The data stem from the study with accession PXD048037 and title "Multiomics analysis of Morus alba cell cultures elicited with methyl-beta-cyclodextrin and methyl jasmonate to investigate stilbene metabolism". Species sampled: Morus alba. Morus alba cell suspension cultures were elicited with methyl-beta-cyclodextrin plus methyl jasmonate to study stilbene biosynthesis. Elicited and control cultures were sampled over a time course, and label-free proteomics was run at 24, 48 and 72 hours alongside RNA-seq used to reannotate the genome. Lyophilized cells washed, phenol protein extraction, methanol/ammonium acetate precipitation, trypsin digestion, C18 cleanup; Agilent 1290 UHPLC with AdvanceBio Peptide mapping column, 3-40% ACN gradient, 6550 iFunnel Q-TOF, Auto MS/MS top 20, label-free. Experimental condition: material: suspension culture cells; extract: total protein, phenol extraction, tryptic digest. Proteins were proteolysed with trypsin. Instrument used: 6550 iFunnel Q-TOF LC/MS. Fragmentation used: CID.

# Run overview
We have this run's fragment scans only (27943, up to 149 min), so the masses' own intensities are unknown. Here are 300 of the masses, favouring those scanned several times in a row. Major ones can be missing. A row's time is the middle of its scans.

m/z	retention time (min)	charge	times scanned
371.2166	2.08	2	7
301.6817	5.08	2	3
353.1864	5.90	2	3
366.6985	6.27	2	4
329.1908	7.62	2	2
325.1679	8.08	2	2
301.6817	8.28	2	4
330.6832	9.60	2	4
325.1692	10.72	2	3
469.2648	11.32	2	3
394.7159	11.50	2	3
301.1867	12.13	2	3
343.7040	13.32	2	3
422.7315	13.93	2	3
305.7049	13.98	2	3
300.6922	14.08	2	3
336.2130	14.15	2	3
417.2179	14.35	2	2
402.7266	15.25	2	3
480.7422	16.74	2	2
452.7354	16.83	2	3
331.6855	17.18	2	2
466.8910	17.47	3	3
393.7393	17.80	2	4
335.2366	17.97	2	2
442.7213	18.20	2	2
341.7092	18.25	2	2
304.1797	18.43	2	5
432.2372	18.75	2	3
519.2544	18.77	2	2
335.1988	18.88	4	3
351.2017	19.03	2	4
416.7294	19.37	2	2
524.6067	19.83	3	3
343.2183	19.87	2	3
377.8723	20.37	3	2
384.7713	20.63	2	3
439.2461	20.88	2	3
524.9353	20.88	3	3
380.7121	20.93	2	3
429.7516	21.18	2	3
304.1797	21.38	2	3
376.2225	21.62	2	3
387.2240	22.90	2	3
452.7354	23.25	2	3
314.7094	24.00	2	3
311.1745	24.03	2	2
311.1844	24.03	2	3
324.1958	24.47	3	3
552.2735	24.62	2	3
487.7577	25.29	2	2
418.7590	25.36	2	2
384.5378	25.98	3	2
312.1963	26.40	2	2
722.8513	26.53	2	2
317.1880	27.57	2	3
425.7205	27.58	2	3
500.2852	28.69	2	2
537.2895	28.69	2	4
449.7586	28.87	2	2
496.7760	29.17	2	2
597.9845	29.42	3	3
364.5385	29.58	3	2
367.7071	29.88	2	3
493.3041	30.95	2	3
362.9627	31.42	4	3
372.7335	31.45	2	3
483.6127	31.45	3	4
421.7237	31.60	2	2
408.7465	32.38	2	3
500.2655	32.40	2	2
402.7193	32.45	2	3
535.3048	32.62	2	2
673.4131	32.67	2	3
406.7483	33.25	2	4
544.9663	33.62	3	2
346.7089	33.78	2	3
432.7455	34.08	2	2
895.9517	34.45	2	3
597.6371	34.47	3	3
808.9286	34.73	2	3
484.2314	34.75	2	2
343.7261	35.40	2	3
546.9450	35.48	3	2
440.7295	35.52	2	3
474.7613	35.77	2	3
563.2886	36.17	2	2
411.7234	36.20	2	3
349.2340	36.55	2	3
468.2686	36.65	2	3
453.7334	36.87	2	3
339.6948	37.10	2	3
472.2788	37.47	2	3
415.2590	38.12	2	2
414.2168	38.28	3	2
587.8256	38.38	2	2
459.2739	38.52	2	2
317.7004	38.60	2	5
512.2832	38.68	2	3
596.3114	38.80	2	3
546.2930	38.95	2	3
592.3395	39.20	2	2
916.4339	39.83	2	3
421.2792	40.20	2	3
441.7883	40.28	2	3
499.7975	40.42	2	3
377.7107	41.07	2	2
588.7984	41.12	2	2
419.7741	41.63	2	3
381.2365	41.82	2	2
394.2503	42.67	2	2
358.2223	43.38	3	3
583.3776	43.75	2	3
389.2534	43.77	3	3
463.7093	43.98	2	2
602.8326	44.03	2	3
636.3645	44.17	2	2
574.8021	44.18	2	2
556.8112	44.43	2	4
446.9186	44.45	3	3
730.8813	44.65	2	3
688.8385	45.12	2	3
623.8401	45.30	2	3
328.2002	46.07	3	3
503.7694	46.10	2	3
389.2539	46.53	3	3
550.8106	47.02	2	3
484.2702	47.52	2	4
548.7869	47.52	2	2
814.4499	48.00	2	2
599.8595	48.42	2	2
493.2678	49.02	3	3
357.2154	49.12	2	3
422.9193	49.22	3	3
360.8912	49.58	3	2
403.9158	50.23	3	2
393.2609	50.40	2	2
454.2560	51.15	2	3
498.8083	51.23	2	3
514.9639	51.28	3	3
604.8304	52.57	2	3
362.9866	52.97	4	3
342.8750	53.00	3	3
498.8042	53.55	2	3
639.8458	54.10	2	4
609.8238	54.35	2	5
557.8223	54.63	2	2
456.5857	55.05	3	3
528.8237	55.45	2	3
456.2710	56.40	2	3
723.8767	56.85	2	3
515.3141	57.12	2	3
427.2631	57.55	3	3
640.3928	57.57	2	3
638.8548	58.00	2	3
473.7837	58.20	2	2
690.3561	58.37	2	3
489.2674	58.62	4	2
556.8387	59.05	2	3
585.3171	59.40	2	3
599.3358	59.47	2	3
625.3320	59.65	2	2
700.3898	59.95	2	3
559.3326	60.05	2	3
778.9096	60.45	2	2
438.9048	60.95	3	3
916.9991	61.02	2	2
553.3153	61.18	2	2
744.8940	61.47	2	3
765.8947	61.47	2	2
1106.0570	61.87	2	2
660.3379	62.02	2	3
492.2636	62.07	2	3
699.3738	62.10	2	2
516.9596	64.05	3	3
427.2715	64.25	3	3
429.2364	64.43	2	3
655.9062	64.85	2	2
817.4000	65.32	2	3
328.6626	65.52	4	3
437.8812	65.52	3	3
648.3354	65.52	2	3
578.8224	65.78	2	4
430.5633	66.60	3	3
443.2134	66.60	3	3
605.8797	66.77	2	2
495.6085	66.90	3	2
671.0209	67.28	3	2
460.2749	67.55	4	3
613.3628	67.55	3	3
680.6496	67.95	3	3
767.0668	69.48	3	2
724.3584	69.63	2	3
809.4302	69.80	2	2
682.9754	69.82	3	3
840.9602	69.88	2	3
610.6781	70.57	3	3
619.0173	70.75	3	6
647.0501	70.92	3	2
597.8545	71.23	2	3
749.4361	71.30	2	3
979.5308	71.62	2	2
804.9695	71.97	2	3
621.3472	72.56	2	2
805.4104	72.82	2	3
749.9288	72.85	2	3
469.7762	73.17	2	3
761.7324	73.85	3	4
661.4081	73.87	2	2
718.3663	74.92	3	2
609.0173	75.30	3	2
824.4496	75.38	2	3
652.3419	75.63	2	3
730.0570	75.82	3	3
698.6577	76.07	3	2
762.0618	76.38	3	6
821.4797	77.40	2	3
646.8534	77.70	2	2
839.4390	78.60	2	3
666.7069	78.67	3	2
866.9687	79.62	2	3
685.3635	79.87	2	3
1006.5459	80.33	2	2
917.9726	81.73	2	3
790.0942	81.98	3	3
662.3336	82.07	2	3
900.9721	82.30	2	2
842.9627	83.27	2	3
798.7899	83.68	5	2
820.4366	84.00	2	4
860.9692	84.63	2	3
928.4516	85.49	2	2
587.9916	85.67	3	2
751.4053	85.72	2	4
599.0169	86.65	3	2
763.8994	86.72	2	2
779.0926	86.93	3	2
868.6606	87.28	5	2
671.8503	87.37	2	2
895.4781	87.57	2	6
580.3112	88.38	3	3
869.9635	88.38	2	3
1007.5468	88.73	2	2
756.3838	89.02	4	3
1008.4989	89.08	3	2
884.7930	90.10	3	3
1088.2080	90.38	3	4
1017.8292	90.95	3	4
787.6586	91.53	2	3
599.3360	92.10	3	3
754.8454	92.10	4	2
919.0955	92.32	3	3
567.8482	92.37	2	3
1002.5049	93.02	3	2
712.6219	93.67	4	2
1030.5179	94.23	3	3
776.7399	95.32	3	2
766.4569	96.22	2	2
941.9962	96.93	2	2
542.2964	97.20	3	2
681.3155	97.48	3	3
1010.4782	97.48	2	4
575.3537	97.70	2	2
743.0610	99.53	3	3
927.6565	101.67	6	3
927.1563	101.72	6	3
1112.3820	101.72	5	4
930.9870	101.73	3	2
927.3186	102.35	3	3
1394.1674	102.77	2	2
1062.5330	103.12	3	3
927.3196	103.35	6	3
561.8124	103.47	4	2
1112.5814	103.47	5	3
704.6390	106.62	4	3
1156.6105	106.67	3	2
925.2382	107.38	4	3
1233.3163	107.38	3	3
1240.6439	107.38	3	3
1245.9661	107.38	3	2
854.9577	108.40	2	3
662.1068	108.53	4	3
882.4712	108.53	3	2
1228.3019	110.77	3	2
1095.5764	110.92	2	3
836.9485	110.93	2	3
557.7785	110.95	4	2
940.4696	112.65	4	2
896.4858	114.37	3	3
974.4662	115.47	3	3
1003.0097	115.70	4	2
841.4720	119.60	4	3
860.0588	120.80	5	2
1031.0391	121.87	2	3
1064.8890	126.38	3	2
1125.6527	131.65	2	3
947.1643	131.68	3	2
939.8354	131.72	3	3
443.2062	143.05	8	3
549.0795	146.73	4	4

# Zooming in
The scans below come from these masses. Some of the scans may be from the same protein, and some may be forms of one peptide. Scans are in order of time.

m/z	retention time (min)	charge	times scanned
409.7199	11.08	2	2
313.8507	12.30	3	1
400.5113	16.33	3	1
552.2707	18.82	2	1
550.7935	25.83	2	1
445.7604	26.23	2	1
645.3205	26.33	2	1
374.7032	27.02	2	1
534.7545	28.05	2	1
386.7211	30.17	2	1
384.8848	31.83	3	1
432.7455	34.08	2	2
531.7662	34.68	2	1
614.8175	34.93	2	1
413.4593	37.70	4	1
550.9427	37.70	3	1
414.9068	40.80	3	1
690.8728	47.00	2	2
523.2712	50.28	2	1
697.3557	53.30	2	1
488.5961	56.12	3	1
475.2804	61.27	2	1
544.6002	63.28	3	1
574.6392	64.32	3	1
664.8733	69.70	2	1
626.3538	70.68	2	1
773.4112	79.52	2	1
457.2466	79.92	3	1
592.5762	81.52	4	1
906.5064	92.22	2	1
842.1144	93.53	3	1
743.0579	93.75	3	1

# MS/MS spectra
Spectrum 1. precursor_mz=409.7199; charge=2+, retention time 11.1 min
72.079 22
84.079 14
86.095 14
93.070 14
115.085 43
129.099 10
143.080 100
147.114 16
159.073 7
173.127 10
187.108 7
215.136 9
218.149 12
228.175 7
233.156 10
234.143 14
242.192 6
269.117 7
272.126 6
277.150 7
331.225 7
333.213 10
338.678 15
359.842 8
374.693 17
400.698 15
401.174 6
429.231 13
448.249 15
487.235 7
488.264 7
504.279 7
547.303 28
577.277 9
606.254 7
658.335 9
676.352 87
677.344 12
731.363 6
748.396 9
Peaks accounted for: 72.08 [immonium V]; 115.09 [a2]; 143.08 [b2]; 147.11 [y1]; 187.11 [VS internal]; 234.14 [y2]; 272.13 [b3]; 333.21 [y3]; 338.68 [y6++]; 547.30 [y5]; 658.34 [y6-H2O]; 676.35 [y6]
Peptide call: AAEVDVSK
Confidence: 90%
Protein: VWFA domain-containing protein (L484_023908, W9R5A0, Morus notabilis)

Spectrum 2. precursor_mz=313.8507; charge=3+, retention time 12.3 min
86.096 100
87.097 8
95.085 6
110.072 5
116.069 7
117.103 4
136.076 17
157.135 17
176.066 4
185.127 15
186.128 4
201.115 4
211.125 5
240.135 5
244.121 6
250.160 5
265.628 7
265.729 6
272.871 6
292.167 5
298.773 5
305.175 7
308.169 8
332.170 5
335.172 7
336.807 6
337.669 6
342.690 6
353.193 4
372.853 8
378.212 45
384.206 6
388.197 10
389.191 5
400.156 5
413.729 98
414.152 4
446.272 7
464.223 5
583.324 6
Peaks accounted for: 86.10 [immonium L/I]; 110.07 [immonium H]; 157.14 [a2]; 185.13 [b2]; 186.13 [b2 isotope]; 292.17 [y5++]; 308.17 [p-NH3+++]; 342.69 [y6++]; 378.21 [y7++]; 413.73 [y8++]; 446.27 [y4]; 583.32 [y5]
Peptide call: LAATHGTLR
Confidence: 99%
Protein: Protein FLX-like 2 (L484_009687, W9RE05, Morus notabilis)

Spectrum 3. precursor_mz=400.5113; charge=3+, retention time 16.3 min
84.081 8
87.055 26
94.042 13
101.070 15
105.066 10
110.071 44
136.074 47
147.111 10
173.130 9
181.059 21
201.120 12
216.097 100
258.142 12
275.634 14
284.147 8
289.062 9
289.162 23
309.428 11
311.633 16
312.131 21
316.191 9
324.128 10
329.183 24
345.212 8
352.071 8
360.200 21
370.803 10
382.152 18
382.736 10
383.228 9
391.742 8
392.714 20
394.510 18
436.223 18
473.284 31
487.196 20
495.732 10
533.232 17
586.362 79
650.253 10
Peaks accounted for: 84.08 [immonium K-NH3]; 87.06 [immonium N]; 110.07 [immonium H]; 136.07 [immonium Y]; 147.11 [y1]; 275.63 [y5++]; 324.13 [b3]; 394.51 [p-H2O+++]; 436.22 [y4]; 487.20 [b4]; 533.23 [y5-NH3]; 650.25 [b5]
Peptide call: AHDYYNGMTK
Confidence: 98%
Protein: 3-hydroxybutyryl-CoA dehydratase (L484_009258, W9SEF1, Morus notabilis)

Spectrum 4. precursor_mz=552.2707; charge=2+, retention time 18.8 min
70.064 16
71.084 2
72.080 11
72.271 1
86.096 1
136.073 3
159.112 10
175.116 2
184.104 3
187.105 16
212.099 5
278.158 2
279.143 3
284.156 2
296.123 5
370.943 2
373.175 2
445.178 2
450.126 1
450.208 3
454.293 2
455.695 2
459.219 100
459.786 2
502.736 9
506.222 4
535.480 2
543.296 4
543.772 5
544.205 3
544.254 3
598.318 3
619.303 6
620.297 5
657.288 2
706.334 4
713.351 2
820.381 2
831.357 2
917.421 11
Peaks accounted for: 70.06 [immonium P]; 72.08 [immonium V]; 86.10 [immonium L/I]; 159.11 [a2]; 175.12 [y1]; 187.11 [b2]; 284.16 [b3]; 450.21 [y8-H2O++]; 459.22 [y8++]; 502.74 [y9++]; 506.22 [y4]; 598.32 [b6]; 619.30 [y5]; 706.33 [y6]; 713.35 [b7]; 820.38 [y7]; 917.42 [y8]
Peptide call: VSPNSLDESR
Confidence: 99%
Protein: UspA domain-containing protein (L484_023651, W9RS34, Morus notabilis)

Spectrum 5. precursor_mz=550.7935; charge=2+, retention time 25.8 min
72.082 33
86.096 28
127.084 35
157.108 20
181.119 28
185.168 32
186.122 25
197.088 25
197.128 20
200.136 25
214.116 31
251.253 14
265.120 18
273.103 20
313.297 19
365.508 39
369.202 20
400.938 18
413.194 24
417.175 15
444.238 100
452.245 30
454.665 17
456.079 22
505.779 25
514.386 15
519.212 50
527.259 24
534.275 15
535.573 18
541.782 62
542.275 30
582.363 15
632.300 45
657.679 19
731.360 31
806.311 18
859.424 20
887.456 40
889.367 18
Peaks accounted for: 72.08 [immonium V]; 157.11 [y1-H2O]; 186.12 [a2]; 197.09 [b2-NH3]; 214.12 [b2]; 417.18 [PFGD internal]; 444.24 [y8++]; 541.78 [p-H2O++]; 542.28 [p-NH3++]; 887.46 [y8]
Peptide call: VNPFGDAKPR
Confidence: 55%
Competing matches: other (prob. 45%)
Protein: GDSL esterase/lipase (L484_027679, W9RCN6, Morus notabilis), if the peptide is right

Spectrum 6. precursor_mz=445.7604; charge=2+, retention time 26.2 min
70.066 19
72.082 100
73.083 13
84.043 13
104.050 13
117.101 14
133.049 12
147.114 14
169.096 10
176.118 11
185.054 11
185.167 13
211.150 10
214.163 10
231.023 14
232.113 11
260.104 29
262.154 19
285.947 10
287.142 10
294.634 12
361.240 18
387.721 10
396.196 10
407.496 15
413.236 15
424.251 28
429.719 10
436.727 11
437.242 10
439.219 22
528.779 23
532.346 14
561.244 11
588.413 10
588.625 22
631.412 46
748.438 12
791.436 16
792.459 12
Peaks accounted for: 72.08 [immonium V]; 147.11 [y1]; 232.11 [a2]; 260.10 [b2]; 361.24 [y3]; 437.24 [p-NH3++]; 532.35 [y4]; 631.41 [y5]; 791.44 [y6]
Peptide call: VC(cam)VK(carb)TLK
Confidence: 90%
Protein: Ubiquitin receptor RAD23 (L484_008644, W9SB85, Morus notabilis)

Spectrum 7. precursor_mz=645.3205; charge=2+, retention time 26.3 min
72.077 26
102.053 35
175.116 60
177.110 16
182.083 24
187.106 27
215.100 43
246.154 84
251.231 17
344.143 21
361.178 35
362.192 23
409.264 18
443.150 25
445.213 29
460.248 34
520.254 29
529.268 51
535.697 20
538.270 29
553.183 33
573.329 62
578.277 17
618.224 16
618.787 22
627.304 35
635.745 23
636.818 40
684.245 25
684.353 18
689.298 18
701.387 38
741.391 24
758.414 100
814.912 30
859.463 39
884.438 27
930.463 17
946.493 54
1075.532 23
Peaks accounted for: 102.05 [immonium E]; 175.12 [y1]; 187.11 [a2]; 215.10 [b2]; 246.15 [y2]; 344.14 [b3]; 361.18 [y3]; 460.25 [y4]; 529.27 [y10-H2O++]; 538.27 [y10++]; 573.33 [y5]; 684.35 [y6-NH3]; 701.39 [y6]; 741.39 [y7-NH3]; 758.41 [y7]; 859.46 [y8]; 946.49 [y9]; 1075.53 [y10]
Peptide call: VDESTGQIVDAR
Confidence: 99%
Protein: Iron-sulfur cluster assembly protein (L484_015026, W9RQC1, Morus notabilis)

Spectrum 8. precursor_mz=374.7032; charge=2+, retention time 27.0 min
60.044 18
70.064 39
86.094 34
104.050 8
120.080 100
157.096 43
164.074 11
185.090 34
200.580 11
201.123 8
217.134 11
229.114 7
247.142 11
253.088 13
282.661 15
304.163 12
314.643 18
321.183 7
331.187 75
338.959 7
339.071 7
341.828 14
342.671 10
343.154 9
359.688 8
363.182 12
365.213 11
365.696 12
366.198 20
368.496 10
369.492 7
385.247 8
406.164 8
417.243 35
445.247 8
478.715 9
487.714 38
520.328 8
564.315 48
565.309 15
Peaks accounted for: none made
Peptide call: no peptide assigned

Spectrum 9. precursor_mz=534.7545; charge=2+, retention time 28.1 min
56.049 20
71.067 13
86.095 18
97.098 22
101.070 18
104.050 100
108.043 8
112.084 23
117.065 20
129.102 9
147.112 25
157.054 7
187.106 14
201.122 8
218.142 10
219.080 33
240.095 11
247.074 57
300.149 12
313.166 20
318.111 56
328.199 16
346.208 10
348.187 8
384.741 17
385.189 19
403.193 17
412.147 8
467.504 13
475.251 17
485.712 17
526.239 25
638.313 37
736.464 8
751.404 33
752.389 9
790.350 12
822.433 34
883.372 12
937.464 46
Peaks accounted for: 86.10 [immonium L/I]; 101.07 [immonium Q]; 129.10 [y1-H2O]; 147.11 [y1]; 201.12 [y2-NH3]; 219.08 [a2]; 247.07 [b2]; 318.11 [b3]; 328.20 [y3-H2O]; 346.21 [y3]; 475.25 [y4]; 526.24 [p-NH3++]; 638.31 [y5]; 751.40 [y6]; 822.43 [y7]; 937.46 [y8]
Peptide call: MDALYEQAK
Confidence: 99%
Protein: VWFA domain-containing protein (L484_023908, W9R5A0, Morus notabilis)

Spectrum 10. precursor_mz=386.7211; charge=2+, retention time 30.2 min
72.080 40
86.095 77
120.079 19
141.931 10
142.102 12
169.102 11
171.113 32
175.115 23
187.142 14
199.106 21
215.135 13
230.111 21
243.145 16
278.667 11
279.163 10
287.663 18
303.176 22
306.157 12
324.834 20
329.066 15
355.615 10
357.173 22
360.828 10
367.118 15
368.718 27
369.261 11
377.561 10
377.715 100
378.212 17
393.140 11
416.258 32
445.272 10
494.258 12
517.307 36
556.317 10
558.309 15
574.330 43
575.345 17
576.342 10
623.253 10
Peaks accounted for: 86.10 [immonium L/I]; 171.11 [a2]; 175.12 [y1]; 199.11 [b2]; 278.67 [y5-H2O++]; 287.66 [y5++]; 303.18 [y2]; 357.17 [b4]; 377.72 [p-H2O++]; 416.26 [y3]; 517.31 [y4]; 556.32 [y5-H2O]; 574.33 [y5]
Peptide call: (fo)-GLGTIQR
Confidence: 85%
Competing matches: other (prob. 15%)
Protein: UspA domain-containing protein (L484_023651, W9RS34, Morus notabilis)

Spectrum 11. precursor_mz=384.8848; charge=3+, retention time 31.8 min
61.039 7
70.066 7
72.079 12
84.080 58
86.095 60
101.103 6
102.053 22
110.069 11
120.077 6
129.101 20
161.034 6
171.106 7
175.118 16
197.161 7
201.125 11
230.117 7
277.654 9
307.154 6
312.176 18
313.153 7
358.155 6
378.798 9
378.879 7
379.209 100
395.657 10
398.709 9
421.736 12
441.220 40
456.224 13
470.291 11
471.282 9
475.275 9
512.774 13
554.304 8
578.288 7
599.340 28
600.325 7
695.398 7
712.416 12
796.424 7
Peaks accounted for: 84.08 [immonium K-NH3]; 86.10 [immonium L/I]; 102.05 [immonium E]; 110.07 [immonium H]; 175.12 [y1]; 277.65 [y4++]; 312.18 [y2]; 378.88 [p-H2O+++]; 379.21 [p-NH3+++]; 398.71 [y6++]; 441.22 [y3]; 456.22 [y7++]; 470.29 [b4]; 512.77 [y8++]; 554.30 [y4]; 599.34 [b5]; 695.40 [b6-NH3]; 712.42 [b6]; 796.42 [y6]
Peptide call: KIDLELEHR
Confidence: 99%
Protein: GDSL esterase/lipase (L484_027679, W9RCN6, Morus notabilis)

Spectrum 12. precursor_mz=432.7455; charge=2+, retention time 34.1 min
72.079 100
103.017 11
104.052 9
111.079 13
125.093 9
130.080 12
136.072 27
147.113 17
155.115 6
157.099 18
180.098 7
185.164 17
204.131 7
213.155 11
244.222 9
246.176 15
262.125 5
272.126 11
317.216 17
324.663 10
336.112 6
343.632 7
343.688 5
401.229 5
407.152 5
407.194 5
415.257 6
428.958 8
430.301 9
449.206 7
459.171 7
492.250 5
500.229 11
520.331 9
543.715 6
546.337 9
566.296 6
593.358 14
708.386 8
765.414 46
Peaks accounted for: 72.08 [immonium V]; 147.11 [y1]; 157.10 [b2]; 272.13 [b3]; 317.22 [y3]; 430.30 [y4]; 449.21 [GDYL internal]; 593.36 [y5]; 708.39 [y6]; 765.41 [y7]
Peptide call: VGDYLAVK
Confidence: 99%
Protein: NADH-cytochrome b5 reductase (L484_020174, W9QYB4, Morus notabilis)

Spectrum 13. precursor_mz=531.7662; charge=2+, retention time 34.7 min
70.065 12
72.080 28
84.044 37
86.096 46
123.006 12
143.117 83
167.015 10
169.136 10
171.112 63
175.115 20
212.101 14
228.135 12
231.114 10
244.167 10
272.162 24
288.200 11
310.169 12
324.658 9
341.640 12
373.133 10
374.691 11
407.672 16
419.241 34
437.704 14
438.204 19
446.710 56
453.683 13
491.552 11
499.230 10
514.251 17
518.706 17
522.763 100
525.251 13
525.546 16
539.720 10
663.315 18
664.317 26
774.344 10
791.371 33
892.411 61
Peaks accounted for: 84.04 [immonium E-H2O]; 86.10 [immonium L/I]; 143.12 [a2]; 171.11 [b2]; 175.12 [y1]; 244.17 [a3]; 272.16 [b3]; 288.20 [y2]; 373.13 [QDE internal]; 419.24 [y3]; 437.70 [y7-H2O++]; 438.20 [y7-NH3++]; 446.71 [y7++]; 522.76 [p-H2O++]; 663.32 [y5]; 774.34 [y6-NH3]; 791.37 [y6]; 892.41 [y7]
Peptide call: GLTQDEMLR
Confidence: 99%
Protein: GDSL esterase/lipase (L484_027679, W9RCN6, Morus notabilis)

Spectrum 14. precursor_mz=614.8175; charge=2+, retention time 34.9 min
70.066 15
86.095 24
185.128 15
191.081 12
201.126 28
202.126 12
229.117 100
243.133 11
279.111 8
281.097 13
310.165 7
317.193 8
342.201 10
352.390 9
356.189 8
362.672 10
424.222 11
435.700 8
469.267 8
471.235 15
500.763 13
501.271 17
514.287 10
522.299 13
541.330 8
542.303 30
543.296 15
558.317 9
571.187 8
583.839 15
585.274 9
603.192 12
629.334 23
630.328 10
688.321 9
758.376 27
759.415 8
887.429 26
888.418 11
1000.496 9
Peaks accounted for: 70.07 [immonium P]; 86.10 [immonium L/I]; 201.13 [a2]; 229.12 [b2]; 243.13 [LE internal]; 317.19 [y3]; 342.20 [b3]; 435.70 [y8-NH3++]; 500.76 [y9++]; 542.30 [y5]; 629.33 [y6]; 758.38 [y7]; 887.43 [y8]; 1000.50 [y9]
Peptide call: DLLEESPQAAR
Confidence: 90%
Protein: Actin-related protein 4 (L484_003016, W9R529, Morus notabilis)

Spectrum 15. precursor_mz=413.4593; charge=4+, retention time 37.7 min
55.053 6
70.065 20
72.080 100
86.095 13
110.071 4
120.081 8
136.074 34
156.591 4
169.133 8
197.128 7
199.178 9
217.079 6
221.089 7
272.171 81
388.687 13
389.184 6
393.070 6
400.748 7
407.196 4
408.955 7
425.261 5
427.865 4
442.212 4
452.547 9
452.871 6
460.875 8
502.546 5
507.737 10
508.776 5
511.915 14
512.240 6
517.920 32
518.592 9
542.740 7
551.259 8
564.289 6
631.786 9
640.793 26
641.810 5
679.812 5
Peaks accounted for: 70.07 [immonium P]; 72.08 [immonium V]; 110.07 [immonium H]; 120.08 [immonium F]; 169.13 [a2]; 197.13 [b2]; 272.17 [y2]; 408.96 [p-H2O++++]; 452.55 [y12+++]; 517.92 [y14+++]; 564.29 [b11++]
Peptide call: VPVHTFGFGANHDPR
Confidence: 90%
Protein: VWFA domain-containing protein (L484_023908, W9R5A0, Morus notabilis)

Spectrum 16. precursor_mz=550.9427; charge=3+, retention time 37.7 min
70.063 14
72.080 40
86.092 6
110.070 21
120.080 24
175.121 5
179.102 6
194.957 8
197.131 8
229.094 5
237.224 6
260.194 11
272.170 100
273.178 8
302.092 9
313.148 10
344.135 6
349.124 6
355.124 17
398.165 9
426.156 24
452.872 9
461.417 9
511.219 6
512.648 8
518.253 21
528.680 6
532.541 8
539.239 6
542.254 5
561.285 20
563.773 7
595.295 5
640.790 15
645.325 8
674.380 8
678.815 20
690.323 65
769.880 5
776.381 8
Peaks accounted for: 70.06 [immonium P]; 72.08 [immonium V]; 110.07 [immonium H]; 120.08 [immonium F]; 175.12 [y1]; 197.13 [b2]; 272.17 [y2]; 690.32 [b13++]; 776.38 [y14++]
Peptide call: VPVHTFGFGANHDPR
Confidence: 80%
Competing matches: other (prob. 20%)
Protein: VWFA domain-containing protein (L484_023908, W9R5A0, Morus notabilis), if the peptide is right

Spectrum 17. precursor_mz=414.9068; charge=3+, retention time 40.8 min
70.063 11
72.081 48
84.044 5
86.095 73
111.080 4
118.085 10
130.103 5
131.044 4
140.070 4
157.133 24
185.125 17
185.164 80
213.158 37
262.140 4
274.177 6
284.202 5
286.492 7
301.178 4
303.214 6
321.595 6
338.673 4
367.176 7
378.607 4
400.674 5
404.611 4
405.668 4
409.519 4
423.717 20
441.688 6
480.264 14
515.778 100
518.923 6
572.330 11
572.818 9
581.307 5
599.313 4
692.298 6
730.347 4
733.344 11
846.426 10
Peaks accounted for: 72.08 [immonium V]; 84.04 [immonium E-H2O]; 86.10 [immonium L/I]; 185.16 [a2]; 213.16 [b2]; 284.20 [b3]; 303.21 [y2]; 338.67 [y5++]; 367.18 [y6++]; 423.72 [y7++]; 480.26 [y8++]; 515.78 [y9++]; 572.33 [y10++]; 733.34 [y6]; 846.43 [y7]
Peptide call: VIAILGDEEKR
Confidence: 99%
Protein: Chaperone protein dnaJ 6 (L484_015974, W9RZ51, Morus notabilis)

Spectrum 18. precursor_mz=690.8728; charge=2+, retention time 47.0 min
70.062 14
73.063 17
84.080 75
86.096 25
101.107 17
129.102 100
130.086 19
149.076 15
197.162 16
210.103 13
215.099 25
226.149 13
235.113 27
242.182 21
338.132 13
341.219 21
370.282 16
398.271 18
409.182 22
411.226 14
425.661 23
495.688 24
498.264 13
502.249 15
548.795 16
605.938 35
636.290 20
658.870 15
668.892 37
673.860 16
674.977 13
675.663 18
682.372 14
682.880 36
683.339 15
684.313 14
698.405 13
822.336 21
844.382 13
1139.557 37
Peaks accounted for: 84.08 [immonium K-NH3]; 86.10 [immonium L/I]; 101.11 [a1]; 129.10 [y1-H2O]; 130.09 [y1-NH3]; 242.18 [b2]; 370.28 [a4]; 398.27 [b4]; 682.37 [p-NH3++]; 684.31 [y6]; 1139.56 [y11]
Peptide call: KIGVAIDFSESSK
Confidence: 90%
Protein: UspA domain-containing protein (L484_023651, W9RS34, Morus notabilis)

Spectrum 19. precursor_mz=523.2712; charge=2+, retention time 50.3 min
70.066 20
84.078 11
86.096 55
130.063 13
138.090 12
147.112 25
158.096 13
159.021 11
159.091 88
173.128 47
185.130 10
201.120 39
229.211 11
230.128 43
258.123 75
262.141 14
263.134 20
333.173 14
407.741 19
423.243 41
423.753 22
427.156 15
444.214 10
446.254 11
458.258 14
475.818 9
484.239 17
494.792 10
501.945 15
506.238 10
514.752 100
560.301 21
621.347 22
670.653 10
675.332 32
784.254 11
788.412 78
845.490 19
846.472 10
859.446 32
Peaks accounted for: 86.10 [immonium L/I]; 147.11 [y1]; 159.09 [immonium W]; 230.13 [a2]; 258.12 [b2]; 262.14 [y2]; 333.17 [y3]; 446.25 [y4]; 514.75 [p-NH3++]; 560.30 [y5]; 675.33 [y6]; 788.41 [y7]; 859.45 [y8]
Peptide call: WAIDNLADK
Confidence: 99%
Protein: UspA domain-containing protein (L484_023651, W9RS34, Morus notabilis)

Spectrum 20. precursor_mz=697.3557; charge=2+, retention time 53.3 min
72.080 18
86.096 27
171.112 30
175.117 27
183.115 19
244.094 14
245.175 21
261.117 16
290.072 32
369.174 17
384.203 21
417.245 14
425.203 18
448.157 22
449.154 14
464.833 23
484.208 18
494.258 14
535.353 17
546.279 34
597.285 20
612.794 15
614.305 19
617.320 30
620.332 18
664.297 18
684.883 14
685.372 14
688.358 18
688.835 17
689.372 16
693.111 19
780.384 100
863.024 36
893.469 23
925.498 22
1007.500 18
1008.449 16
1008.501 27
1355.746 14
Peaks accounted for: 86.10 [immonium L/I]; 171.11 [b2]; 175.12 [y1]; 369.17 [b4-H2O]; 417.25 [y3]; 484.21 [b5-NH3]; 546.28 [y4]; 597.29 [b6-NH3]; 614.31 [b6]; 617.32 [y5]; 688.36 [p-H2O++]; 688.84 [p-NH3++]; 780.38 [y6]; 893.47 [y7]; 1007.50 [y8]
Peptide call: LGDTNLYAEIER
Confidence: 99%
Protein: urease (L484_006750, W9RK76, Morus notabilis)

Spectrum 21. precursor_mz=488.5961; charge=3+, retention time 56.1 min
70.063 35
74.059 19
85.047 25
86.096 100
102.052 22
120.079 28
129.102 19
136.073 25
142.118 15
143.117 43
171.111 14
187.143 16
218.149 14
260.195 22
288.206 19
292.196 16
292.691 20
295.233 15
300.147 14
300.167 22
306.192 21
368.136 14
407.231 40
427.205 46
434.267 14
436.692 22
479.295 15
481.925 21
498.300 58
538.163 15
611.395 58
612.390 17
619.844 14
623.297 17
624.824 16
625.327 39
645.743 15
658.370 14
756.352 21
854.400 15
Peaks accounted for: 70.06 [immonium P]; 74.06 [y1++]; 86.10 [immonium L/I]; 129.10 [y1-H2O]; 136.07 [immonium Y]; 306.19 [b5++]; 407.23 [y3]; 427.21 [y7++]; 498.30 [b4]; 756.35 [y6]
Peptide call: IRVELPDAYPYK
Confidence: 90%
Protein: E2 ubiquitin-conjugating enzyme (L484_024253, W9QPJ6, Morus notabilis)

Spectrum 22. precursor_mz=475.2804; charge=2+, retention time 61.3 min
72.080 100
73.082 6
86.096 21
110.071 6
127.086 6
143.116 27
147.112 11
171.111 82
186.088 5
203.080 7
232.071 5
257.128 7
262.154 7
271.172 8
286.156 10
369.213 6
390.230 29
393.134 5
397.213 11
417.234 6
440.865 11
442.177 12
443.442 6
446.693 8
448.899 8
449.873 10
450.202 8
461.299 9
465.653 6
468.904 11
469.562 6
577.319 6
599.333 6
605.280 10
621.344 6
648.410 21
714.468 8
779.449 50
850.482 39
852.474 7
Peaks accounted for: 72.08 [immonium V]; 73.08 [immonium V isotope]; 86.10 [immonium L/I]; 143.12 [a2]; 147.11 [y1]; 171.11 [b2]; 390.23 [y6++]; 417.23 [y7-NH3++]; 648.41 [y5]; 779.45 [y6]; 850.48 [y7]
Peptide call: VAMQFLIK
Confidence: 95%
Protein: VWFA domain-containing protein (L484_023908, W9R5A0, Morus notabilis)

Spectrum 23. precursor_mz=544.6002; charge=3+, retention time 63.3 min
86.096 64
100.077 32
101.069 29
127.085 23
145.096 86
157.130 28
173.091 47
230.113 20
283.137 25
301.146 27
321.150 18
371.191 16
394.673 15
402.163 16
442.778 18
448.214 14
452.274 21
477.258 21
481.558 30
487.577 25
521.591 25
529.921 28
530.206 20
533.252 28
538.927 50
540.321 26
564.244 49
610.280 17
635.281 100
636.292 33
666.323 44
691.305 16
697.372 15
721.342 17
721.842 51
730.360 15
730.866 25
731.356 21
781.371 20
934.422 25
Peaks accounted for: 86.10 [immonium L/I]; 145.10 [a2]; 173.09 [b2]; 230.11 [TQ internal]; 283.14 [b3-H2O]; 301.15 [b3]; 371.19 [DALA internal]; 538.93 [p-NH3+++]; 564.24 [y4]; 635.28 [y5]; 666.32 [y11++]; 721.34 [y12-H2O++]; 721.84 [y12-NH3++]; 730.36 [y12++]; 730.87 [y12++ isotope]; 934.42 [y8]
Peptide call: ATQLFHDALAEMER
Confidence: 90%
Protein: Small glutamine-rich tetratricopeptide repeat-containing protein alpha (L484_004393, W9S1X8, Morus notabilis)

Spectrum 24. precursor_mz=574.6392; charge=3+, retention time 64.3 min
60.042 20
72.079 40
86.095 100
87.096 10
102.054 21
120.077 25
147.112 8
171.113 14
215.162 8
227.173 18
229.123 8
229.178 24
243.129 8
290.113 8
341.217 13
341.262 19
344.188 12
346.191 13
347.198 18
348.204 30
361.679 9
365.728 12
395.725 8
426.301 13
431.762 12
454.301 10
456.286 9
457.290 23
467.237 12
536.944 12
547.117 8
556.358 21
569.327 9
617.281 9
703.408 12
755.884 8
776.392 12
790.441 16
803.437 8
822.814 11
Peaks accounted for: 72.08 [immonium V]; 86.10 [immonium L/I]; 102.05 [immonium E]; 147.11 [y1]; 171.11 [b2]; 341.22 [b4]; 395.73 [y7++]; 454.30 [b5]; 536.94 [y15+++]; 569.33 [b6]; 703.41 [y6]; 776.39 [y14++]; 790.44 [y7]; 803.44 [b8]
Peptide call: IGVAIDFSESSK(carb)NALK
Confidence: 80%
Competing matches: IGVAIDFSESSKNALK(carb) (prob. 5%)
The doubt is over which residue is modified.
Protein: UspA domain-containing protein (L484_023651, W9RS34, Morus notabilis)

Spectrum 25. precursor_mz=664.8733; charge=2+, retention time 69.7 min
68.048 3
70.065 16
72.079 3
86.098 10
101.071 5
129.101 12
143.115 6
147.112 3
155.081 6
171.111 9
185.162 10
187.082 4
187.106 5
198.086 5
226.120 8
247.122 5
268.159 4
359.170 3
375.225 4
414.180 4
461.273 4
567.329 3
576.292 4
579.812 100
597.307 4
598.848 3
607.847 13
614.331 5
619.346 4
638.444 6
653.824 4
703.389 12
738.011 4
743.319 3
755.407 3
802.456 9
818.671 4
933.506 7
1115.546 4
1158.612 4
Peaks accounted for: 70.07 [immonium P]; 72.08 [immonium V]; 86.10 [immonium L/I]; 101.07 [immonium Q]; 129.10 [y1-H2O]; 143.12 [a2]; 147.11 [y1]; 171.11 [b2]; 359.17 [QMV internal]; 461.27 [y4]; 579.81 [y10++]; 703.39 [y6]; 802.46 [y7]; 933.51 [y8]; 1158.61 [y10]
Peptide call: GLPQMVIESINK
Confidence: 90%
Protein: Actin-related protein 4 (L484_003016, W9R529, Morus notabilis)

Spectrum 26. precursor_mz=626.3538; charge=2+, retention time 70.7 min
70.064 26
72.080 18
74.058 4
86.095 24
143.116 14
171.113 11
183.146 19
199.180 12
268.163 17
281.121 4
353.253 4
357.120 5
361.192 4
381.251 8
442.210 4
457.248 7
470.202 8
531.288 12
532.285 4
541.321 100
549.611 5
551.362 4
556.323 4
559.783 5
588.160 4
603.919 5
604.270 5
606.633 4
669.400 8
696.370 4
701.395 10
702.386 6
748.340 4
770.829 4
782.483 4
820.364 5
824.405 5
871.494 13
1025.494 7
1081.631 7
Peaks accounted for: 70.06 [immonium P]; 72.08 [immonium V]; 86.10 [immonium L/I]; 357.12 [b4]; 442.21 [a5]; 457.25 [y4]; 470.20 [b5]; 669.40 [y6]; 696.37 [b7]; 782.48 [y7]
Peptide call: (pyro)-QGGMILIVPQGR
Confidence: 90%
Protein: DUF642 domain-containing protein (L484_021680, W9S6P4, Morus notabilis)

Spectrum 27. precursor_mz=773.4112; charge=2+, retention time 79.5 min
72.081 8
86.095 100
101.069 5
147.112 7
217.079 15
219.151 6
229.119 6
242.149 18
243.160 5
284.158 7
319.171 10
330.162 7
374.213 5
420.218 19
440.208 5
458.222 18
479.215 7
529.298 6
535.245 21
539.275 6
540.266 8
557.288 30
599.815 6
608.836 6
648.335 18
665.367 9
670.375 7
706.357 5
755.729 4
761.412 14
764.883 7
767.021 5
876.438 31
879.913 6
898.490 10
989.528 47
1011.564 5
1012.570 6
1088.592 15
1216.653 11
Peaks accounted for: 72.08 [immonium V]; 86.10 [immonium L/I]; 101.07 [immonium Q]; 217.08 [b2]; 229.12 [DI internal]; 242.15 [IQ internal]; 319.17 [y3]; 330.16 [b3]; 420.22 [y4]; 440.21 [b4-H2O]; 458.22 [b4]; 529.30 [a5]; 535.25 [y5]; 539.28 [b5-H2O]; 540.27 [b5-NH3]; 557.29 [b5]; 599.82 [y11-H2O++]; 608.84 [y11++]; 648.34 [y6]; 665.37 [y12++]; 670.38 [b6]; 761.41 [y7]; 764.88 [p-NH3++]; 876.44 [y8]; 898.49 [b8]; 989.53 [y9]; 1011.56 [b9]; 1012.57 [b9 isotope]; 1088.59 [y10]; 1216.65 [y11]
Peptide call: TDIQVLDLLDTGSR
Confidence: 99%
Protein: UspA domain-containing protein (L484_023651, W9RS34, Morus notabilis)

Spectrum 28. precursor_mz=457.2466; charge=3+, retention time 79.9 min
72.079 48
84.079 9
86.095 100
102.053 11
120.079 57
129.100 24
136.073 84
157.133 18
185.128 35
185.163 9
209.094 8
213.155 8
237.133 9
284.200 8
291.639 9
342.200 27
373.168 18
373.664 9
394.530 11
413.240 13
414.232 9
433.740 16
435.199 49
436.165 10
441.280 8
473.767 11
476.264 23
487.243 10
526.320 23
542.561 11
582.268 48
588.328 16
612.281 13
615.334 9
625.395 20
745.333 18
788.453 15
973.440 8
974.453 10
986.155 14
Peaks accounted for: 72.08 [immonium V]; 86.10 [immonium L/I]; 120.08 [immonium F]; 136.07 [immonium Y]; 157.13 [a2]; 185.13 [b2]; 284.20 [b3]; 291.64 [y5++]; 342.20 [VLE internal]; 373.17 [y6++]; 435.20 [y4]; 436.17 [FACN internal]; 526.32 [b5]; 582.27 [y5]; 625.40 [b6]; 745.33 [y6]; 788.45 [b7]; 973.44 [y8]
Peptide call: ALVLEVYFACNK
Confidence: 99%
Protein: Ubiquitin receptor RAD23 (L484_008644, W9SB85, Morus notabilis)

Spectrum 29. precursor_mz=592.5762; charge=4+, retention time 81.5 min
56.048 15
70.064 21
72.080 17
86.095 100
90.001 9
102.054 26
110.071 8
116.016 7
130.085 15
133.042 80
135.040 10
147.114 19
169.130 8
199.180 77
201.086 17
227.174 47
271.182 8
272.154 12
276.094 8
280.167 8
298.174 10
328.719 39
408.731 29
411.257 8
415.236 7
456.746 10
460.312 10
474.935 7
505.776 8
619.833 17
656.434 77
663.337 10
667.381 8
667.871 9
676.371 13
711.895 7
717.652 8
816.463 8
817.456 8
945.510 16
Peaks accounted for: 70.06 [immonium P]; 72.08 [immonium V]; 86.10 [immonium L/I]; 102.05 [immonium E]; 110.07 [immonium H]; 130.09 [y1-NH3]; 133.04 [immonium C(cam)]; 147.11 [y1]; 199.18 [a2]; 201.09 [AE internal]; 227.17 [b2]; 280.17 [PVT-H2O internal]; 298.17 [PVT internal]; 328.72 [y6++]; 408.73 [y7++]; 411.26 [PVTI internal]; 415.24 [b4]; 460.31 [y4]; 619.83 [b12++]; 656.43 [y6]; 667.38 [b13-H2O++]; 667.87 [b13-NH3++]; 676.37 [b13++]; 711.90 [b14++]; 816.46 [y7]; 945.51 [y8]
Peptide call: LIMGSVSNHVISLAEC(cam)PVTIVK
Confidence: 90%
Protein: UspA domain-containing protein (L484_023651, W9RS34, Morus notabilis)

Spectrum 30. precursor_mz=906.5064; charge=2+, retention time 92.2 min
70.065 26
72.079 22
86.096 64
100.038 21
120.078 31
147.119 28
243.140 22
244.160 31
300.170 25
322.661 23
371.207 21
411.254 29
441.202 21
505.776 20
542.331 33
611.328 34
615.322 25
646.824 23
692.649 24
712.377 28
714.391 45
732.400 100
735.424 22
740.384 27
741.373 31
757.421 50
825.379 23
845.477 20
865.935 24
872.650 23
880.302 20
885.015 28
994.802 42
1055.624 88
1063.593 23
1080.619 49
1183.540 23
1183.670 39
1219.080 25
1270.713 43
Peaks accounted for: 70.07 [immonium P]; 86.10 [immonium L/I]; 120.08 [immonium F]; 300.17 [b2]; 371.21 [b3]; 611.33 [b5-H2O]; 714.39 [y6-H2O]; 732.40 [y6]; 845.48 [y7]; 1055.62 [y9]; 1063.59 [b10-NH3]; 1080.62 [b10]; 1183.67 [y11]; 1270.71 [y12]
Peptide call: LWAK(carb)SGAPLIPLAEFR
Confidence: 40%
Competing matches: other (prob. 60%)
Protein: UspA domain-containing protein (L484_023651, W9RS34, Morus notabilis), if the peptide is right

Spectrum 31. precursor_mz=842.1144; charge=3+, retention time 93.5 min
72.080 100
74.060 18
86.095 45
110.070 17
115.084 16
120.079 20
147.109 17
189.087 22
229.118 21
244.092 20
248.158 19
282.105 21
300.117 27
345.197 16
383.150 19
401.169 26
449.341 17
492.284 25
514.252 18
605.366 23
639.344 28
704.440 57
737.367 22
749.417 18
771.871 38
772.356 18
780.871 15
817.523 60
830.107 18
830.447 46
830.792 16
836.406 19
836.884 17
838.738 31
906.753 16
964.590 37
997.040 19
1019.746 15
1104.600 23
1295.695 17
Peaks accounted for: 72.08 [immonium V]; 74.06 [y1++]; 86.10 [immonium L/I]; 120.08 [immonium F]; 189.09 [a2]; 229.12 [VE internal]; 244.09 [EN internal]; 248.16 [y2]; 300.12 [b3-H2O]; 401.17 [b4-H2O]; 492.28 [y4]; 514.25 [b5-H2O]; 605.37 [y5]; 639.34 [y11-NH3++]; 704.44 [y6]; 737.37 [b13++]; 771.87 [b14-H2O++]; 772.36 [b14-NH3++]; 780.87 [b14++]; 817.52 [y7]; 964.59 [y8]; 997.04 [y17++]
Peptide call: DTTTLEENKVVENSFIVIMITK
Confidence: 90%
Protein: Ubiquitin receptor RAD23 (L484_008644, W9SB85, Morus notabilis)

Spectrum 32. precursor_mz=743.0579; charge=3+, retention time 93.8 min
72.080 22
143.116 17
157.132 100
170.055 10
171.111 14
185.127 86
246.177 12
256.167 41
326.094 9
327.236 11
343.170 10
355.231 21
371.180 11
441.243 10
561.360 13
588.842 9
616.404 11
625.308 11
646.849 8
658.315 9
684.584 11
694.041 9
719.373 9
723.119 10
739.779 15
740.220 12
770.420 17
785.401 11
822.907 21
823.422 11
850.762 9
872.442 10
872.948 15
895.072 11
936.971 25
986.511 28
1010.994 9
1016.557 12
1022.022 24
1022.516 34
Peaks accounted for: 72.08 [immonium V]; 143.12 [AV-CO internal]; 157.13 [a2]; 171.11 [AV internal]; 185.13 [b2]; 256.17 [b3]; 355.23 [b4]; 770.42 [y8]; 822.91 [y16++]; 872.44 [y17++]; 872.95 [y17++ isotope]; 936.97 [y18++]; 986.51 [y19++]; 1016.56 [y10]; 1022.02 [y20++]; 1022.52 [y20++ isotope]
Peptide call: AIAVEVEDAELAFVTSVAHGAK
Confidence: 90%
Protein: 4-hydroxyphenylpyruvate dioxygenase (L484_020945, W9QP32, Morus notabilis)

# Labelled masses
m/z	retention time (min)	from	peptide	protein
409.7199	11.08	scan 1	AAEVDVSK	VWFA domain-containing protein (W9R5A0)
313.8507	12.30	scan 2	LAATHGTLR	Protein FLX-like 2 (W9RE05)
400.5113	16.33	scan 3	AHDYYNGMTK	3-hydroxybutyryl-CoA dehydratase (W9SEF1)
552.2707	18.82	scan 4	VSPNSLDESR	UspA domain-containing protein (W9RS34)
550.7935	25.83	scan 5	VNPFGDAKPR (uncertain)	GDSL esterase/lipase (W9RCN6), if the peptide is right
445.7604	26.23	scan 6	VC(cam)VK(carb)TLK	Ubiquitin receptor RAD23 (W9SB85)
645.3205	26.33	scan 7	VDESTGQIVDAR	Iron-sulfur cluster assembly protein (W9RQC1)
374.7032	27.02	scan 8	not assigned	-
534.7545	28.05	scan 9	MDALYEQAK	VWFA domain-containing protein (W9R5A0)
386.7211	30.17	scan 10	(fo)-GLGTIQR	UspA domain-containing protein (W9RS34)
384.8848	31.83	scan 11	KIDLELEHR	GDSL esterase/lipase (W9RCN6)
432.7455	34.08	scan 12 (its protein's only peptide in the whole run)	VGDYLAVK	NADH-cytochrome b5 reductase (W9QYB4) (rests on one peptide)
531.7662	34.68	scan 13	GLTQDEMLR	GDSL esterase/lipase (W9RCN6)
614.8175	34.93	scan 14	DLLEESPQAAR	Actin-related protein 4 (W9R529)
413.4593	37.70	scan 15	VPVHTFGFGANHDPR	VWFA domain-containing protein (W9R5A0)
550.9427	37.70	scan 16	VPVHTFGFGANHDPR (uncertain)	VWFA domain-containing protein (W9R5A0), if the peptide is right
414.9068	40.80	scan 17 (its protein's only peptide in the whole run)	VIAILGDEEKR	Chaperone protein dnaJ 6 (W9RZ51) (rests on one peptide)
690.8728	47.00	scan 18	KIGVAIDFSESSK	UspA domain-containing protein (W9RS34)
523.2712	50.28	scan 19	WAIDNLADK	UspA domain-containing protein (W9RS34)
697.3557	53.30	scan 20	LGDTNLYAEIER	urease (W9RK76)
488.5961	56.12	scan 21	IRVELPDAYPYK	E2 ubiquitin-conjugating enzyme (W9QPJ6)
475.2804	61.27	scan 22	VAMQFLIK	VWFA domain-containing protein (W9R5A0)
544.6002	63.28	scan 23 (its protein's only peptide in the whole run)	ATQLFHDALAEMER	Small glutamine-rich tetratricopeptide repeat-containing protein alpha (W9S1X8) (rests on one peptide)
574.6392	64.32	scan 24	IGVAIDFSESSK(carb)NALK (site uncertain)	UspA domain-containing protein (W9RS34)
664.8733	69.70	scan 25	GLPQMVIESINK	Actin-related protein 4 (W9R529)
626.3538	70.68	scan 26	(pyro)-QGGMILIVPQGR	DUF642 domain-containing protein (W9S6P4)
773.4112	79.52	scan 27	TDIQVLDLLDTGSR	UspA domain-containing protein (W9RS34)
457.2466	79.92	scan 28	ALVLEVYFACNK	Ubiquitin receptor RAD23 (W9SB85)
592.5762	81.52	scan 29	LIMGSVSNHVISLAEC(cam)PVTIVK	UspA domain-containing protein (W9RS34)
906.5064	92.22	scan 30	LWAK(carb)SGAPLIPLAEFR (only a guess)	UspA domain-containing protein (W9RS34), if the peptide is right
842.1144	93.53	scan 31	DTTTLEENKVVENSFIVIMITK	Ubiquitin receptor RAD23 (W9SB85)
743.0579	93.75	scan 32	AIAVEVEDAELAFVTSVAHGAK	4-hydroxyphenylpyruvate dioxygenase (W9QP32)

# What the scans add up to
- Scans 1, 9, 15 and 22: 4 peptides of VWFA domain-containing protein (L484_023908, W9R5A0, Morus notabilis). These scans cover residues 88-95, 181-203 and 457-465 of its 524 residues. Scan 16 may belong here too.
- Scans 4, 10, 18, 19, 24, 27 and 29: 7 peptides of UspA domain-containing protein (L484_023651, W9RS34, Morus notabilis). These scans cover residues 6-31, 40-49, 79-92 and 129-157 of its 164 residues. Scan 30 may belong here too.
- Scans 6, 28 and 31: 3 peptides of Ubiquitin receptor RAD23 (L484_008644, W9SB85, Morus notabilis). These scans cover residues 3-9, 55-76 and 390-401 of its 421 residues.
- Scans 11 and 13: 2 peptides of GDSL esterase/lipase (L484_027679, W9RCN6, Morus notabilis). These scans cover residues 25-33 and 313-321 of its 840 residues. Scan 5 may belong here too.
- Scans 14 and 25: 2 peptides of Actin-related protein 4 (L484_003016, W9R529, Morus notabilis). These scans cover residues 290-301 and 333-343 of its 397 residues.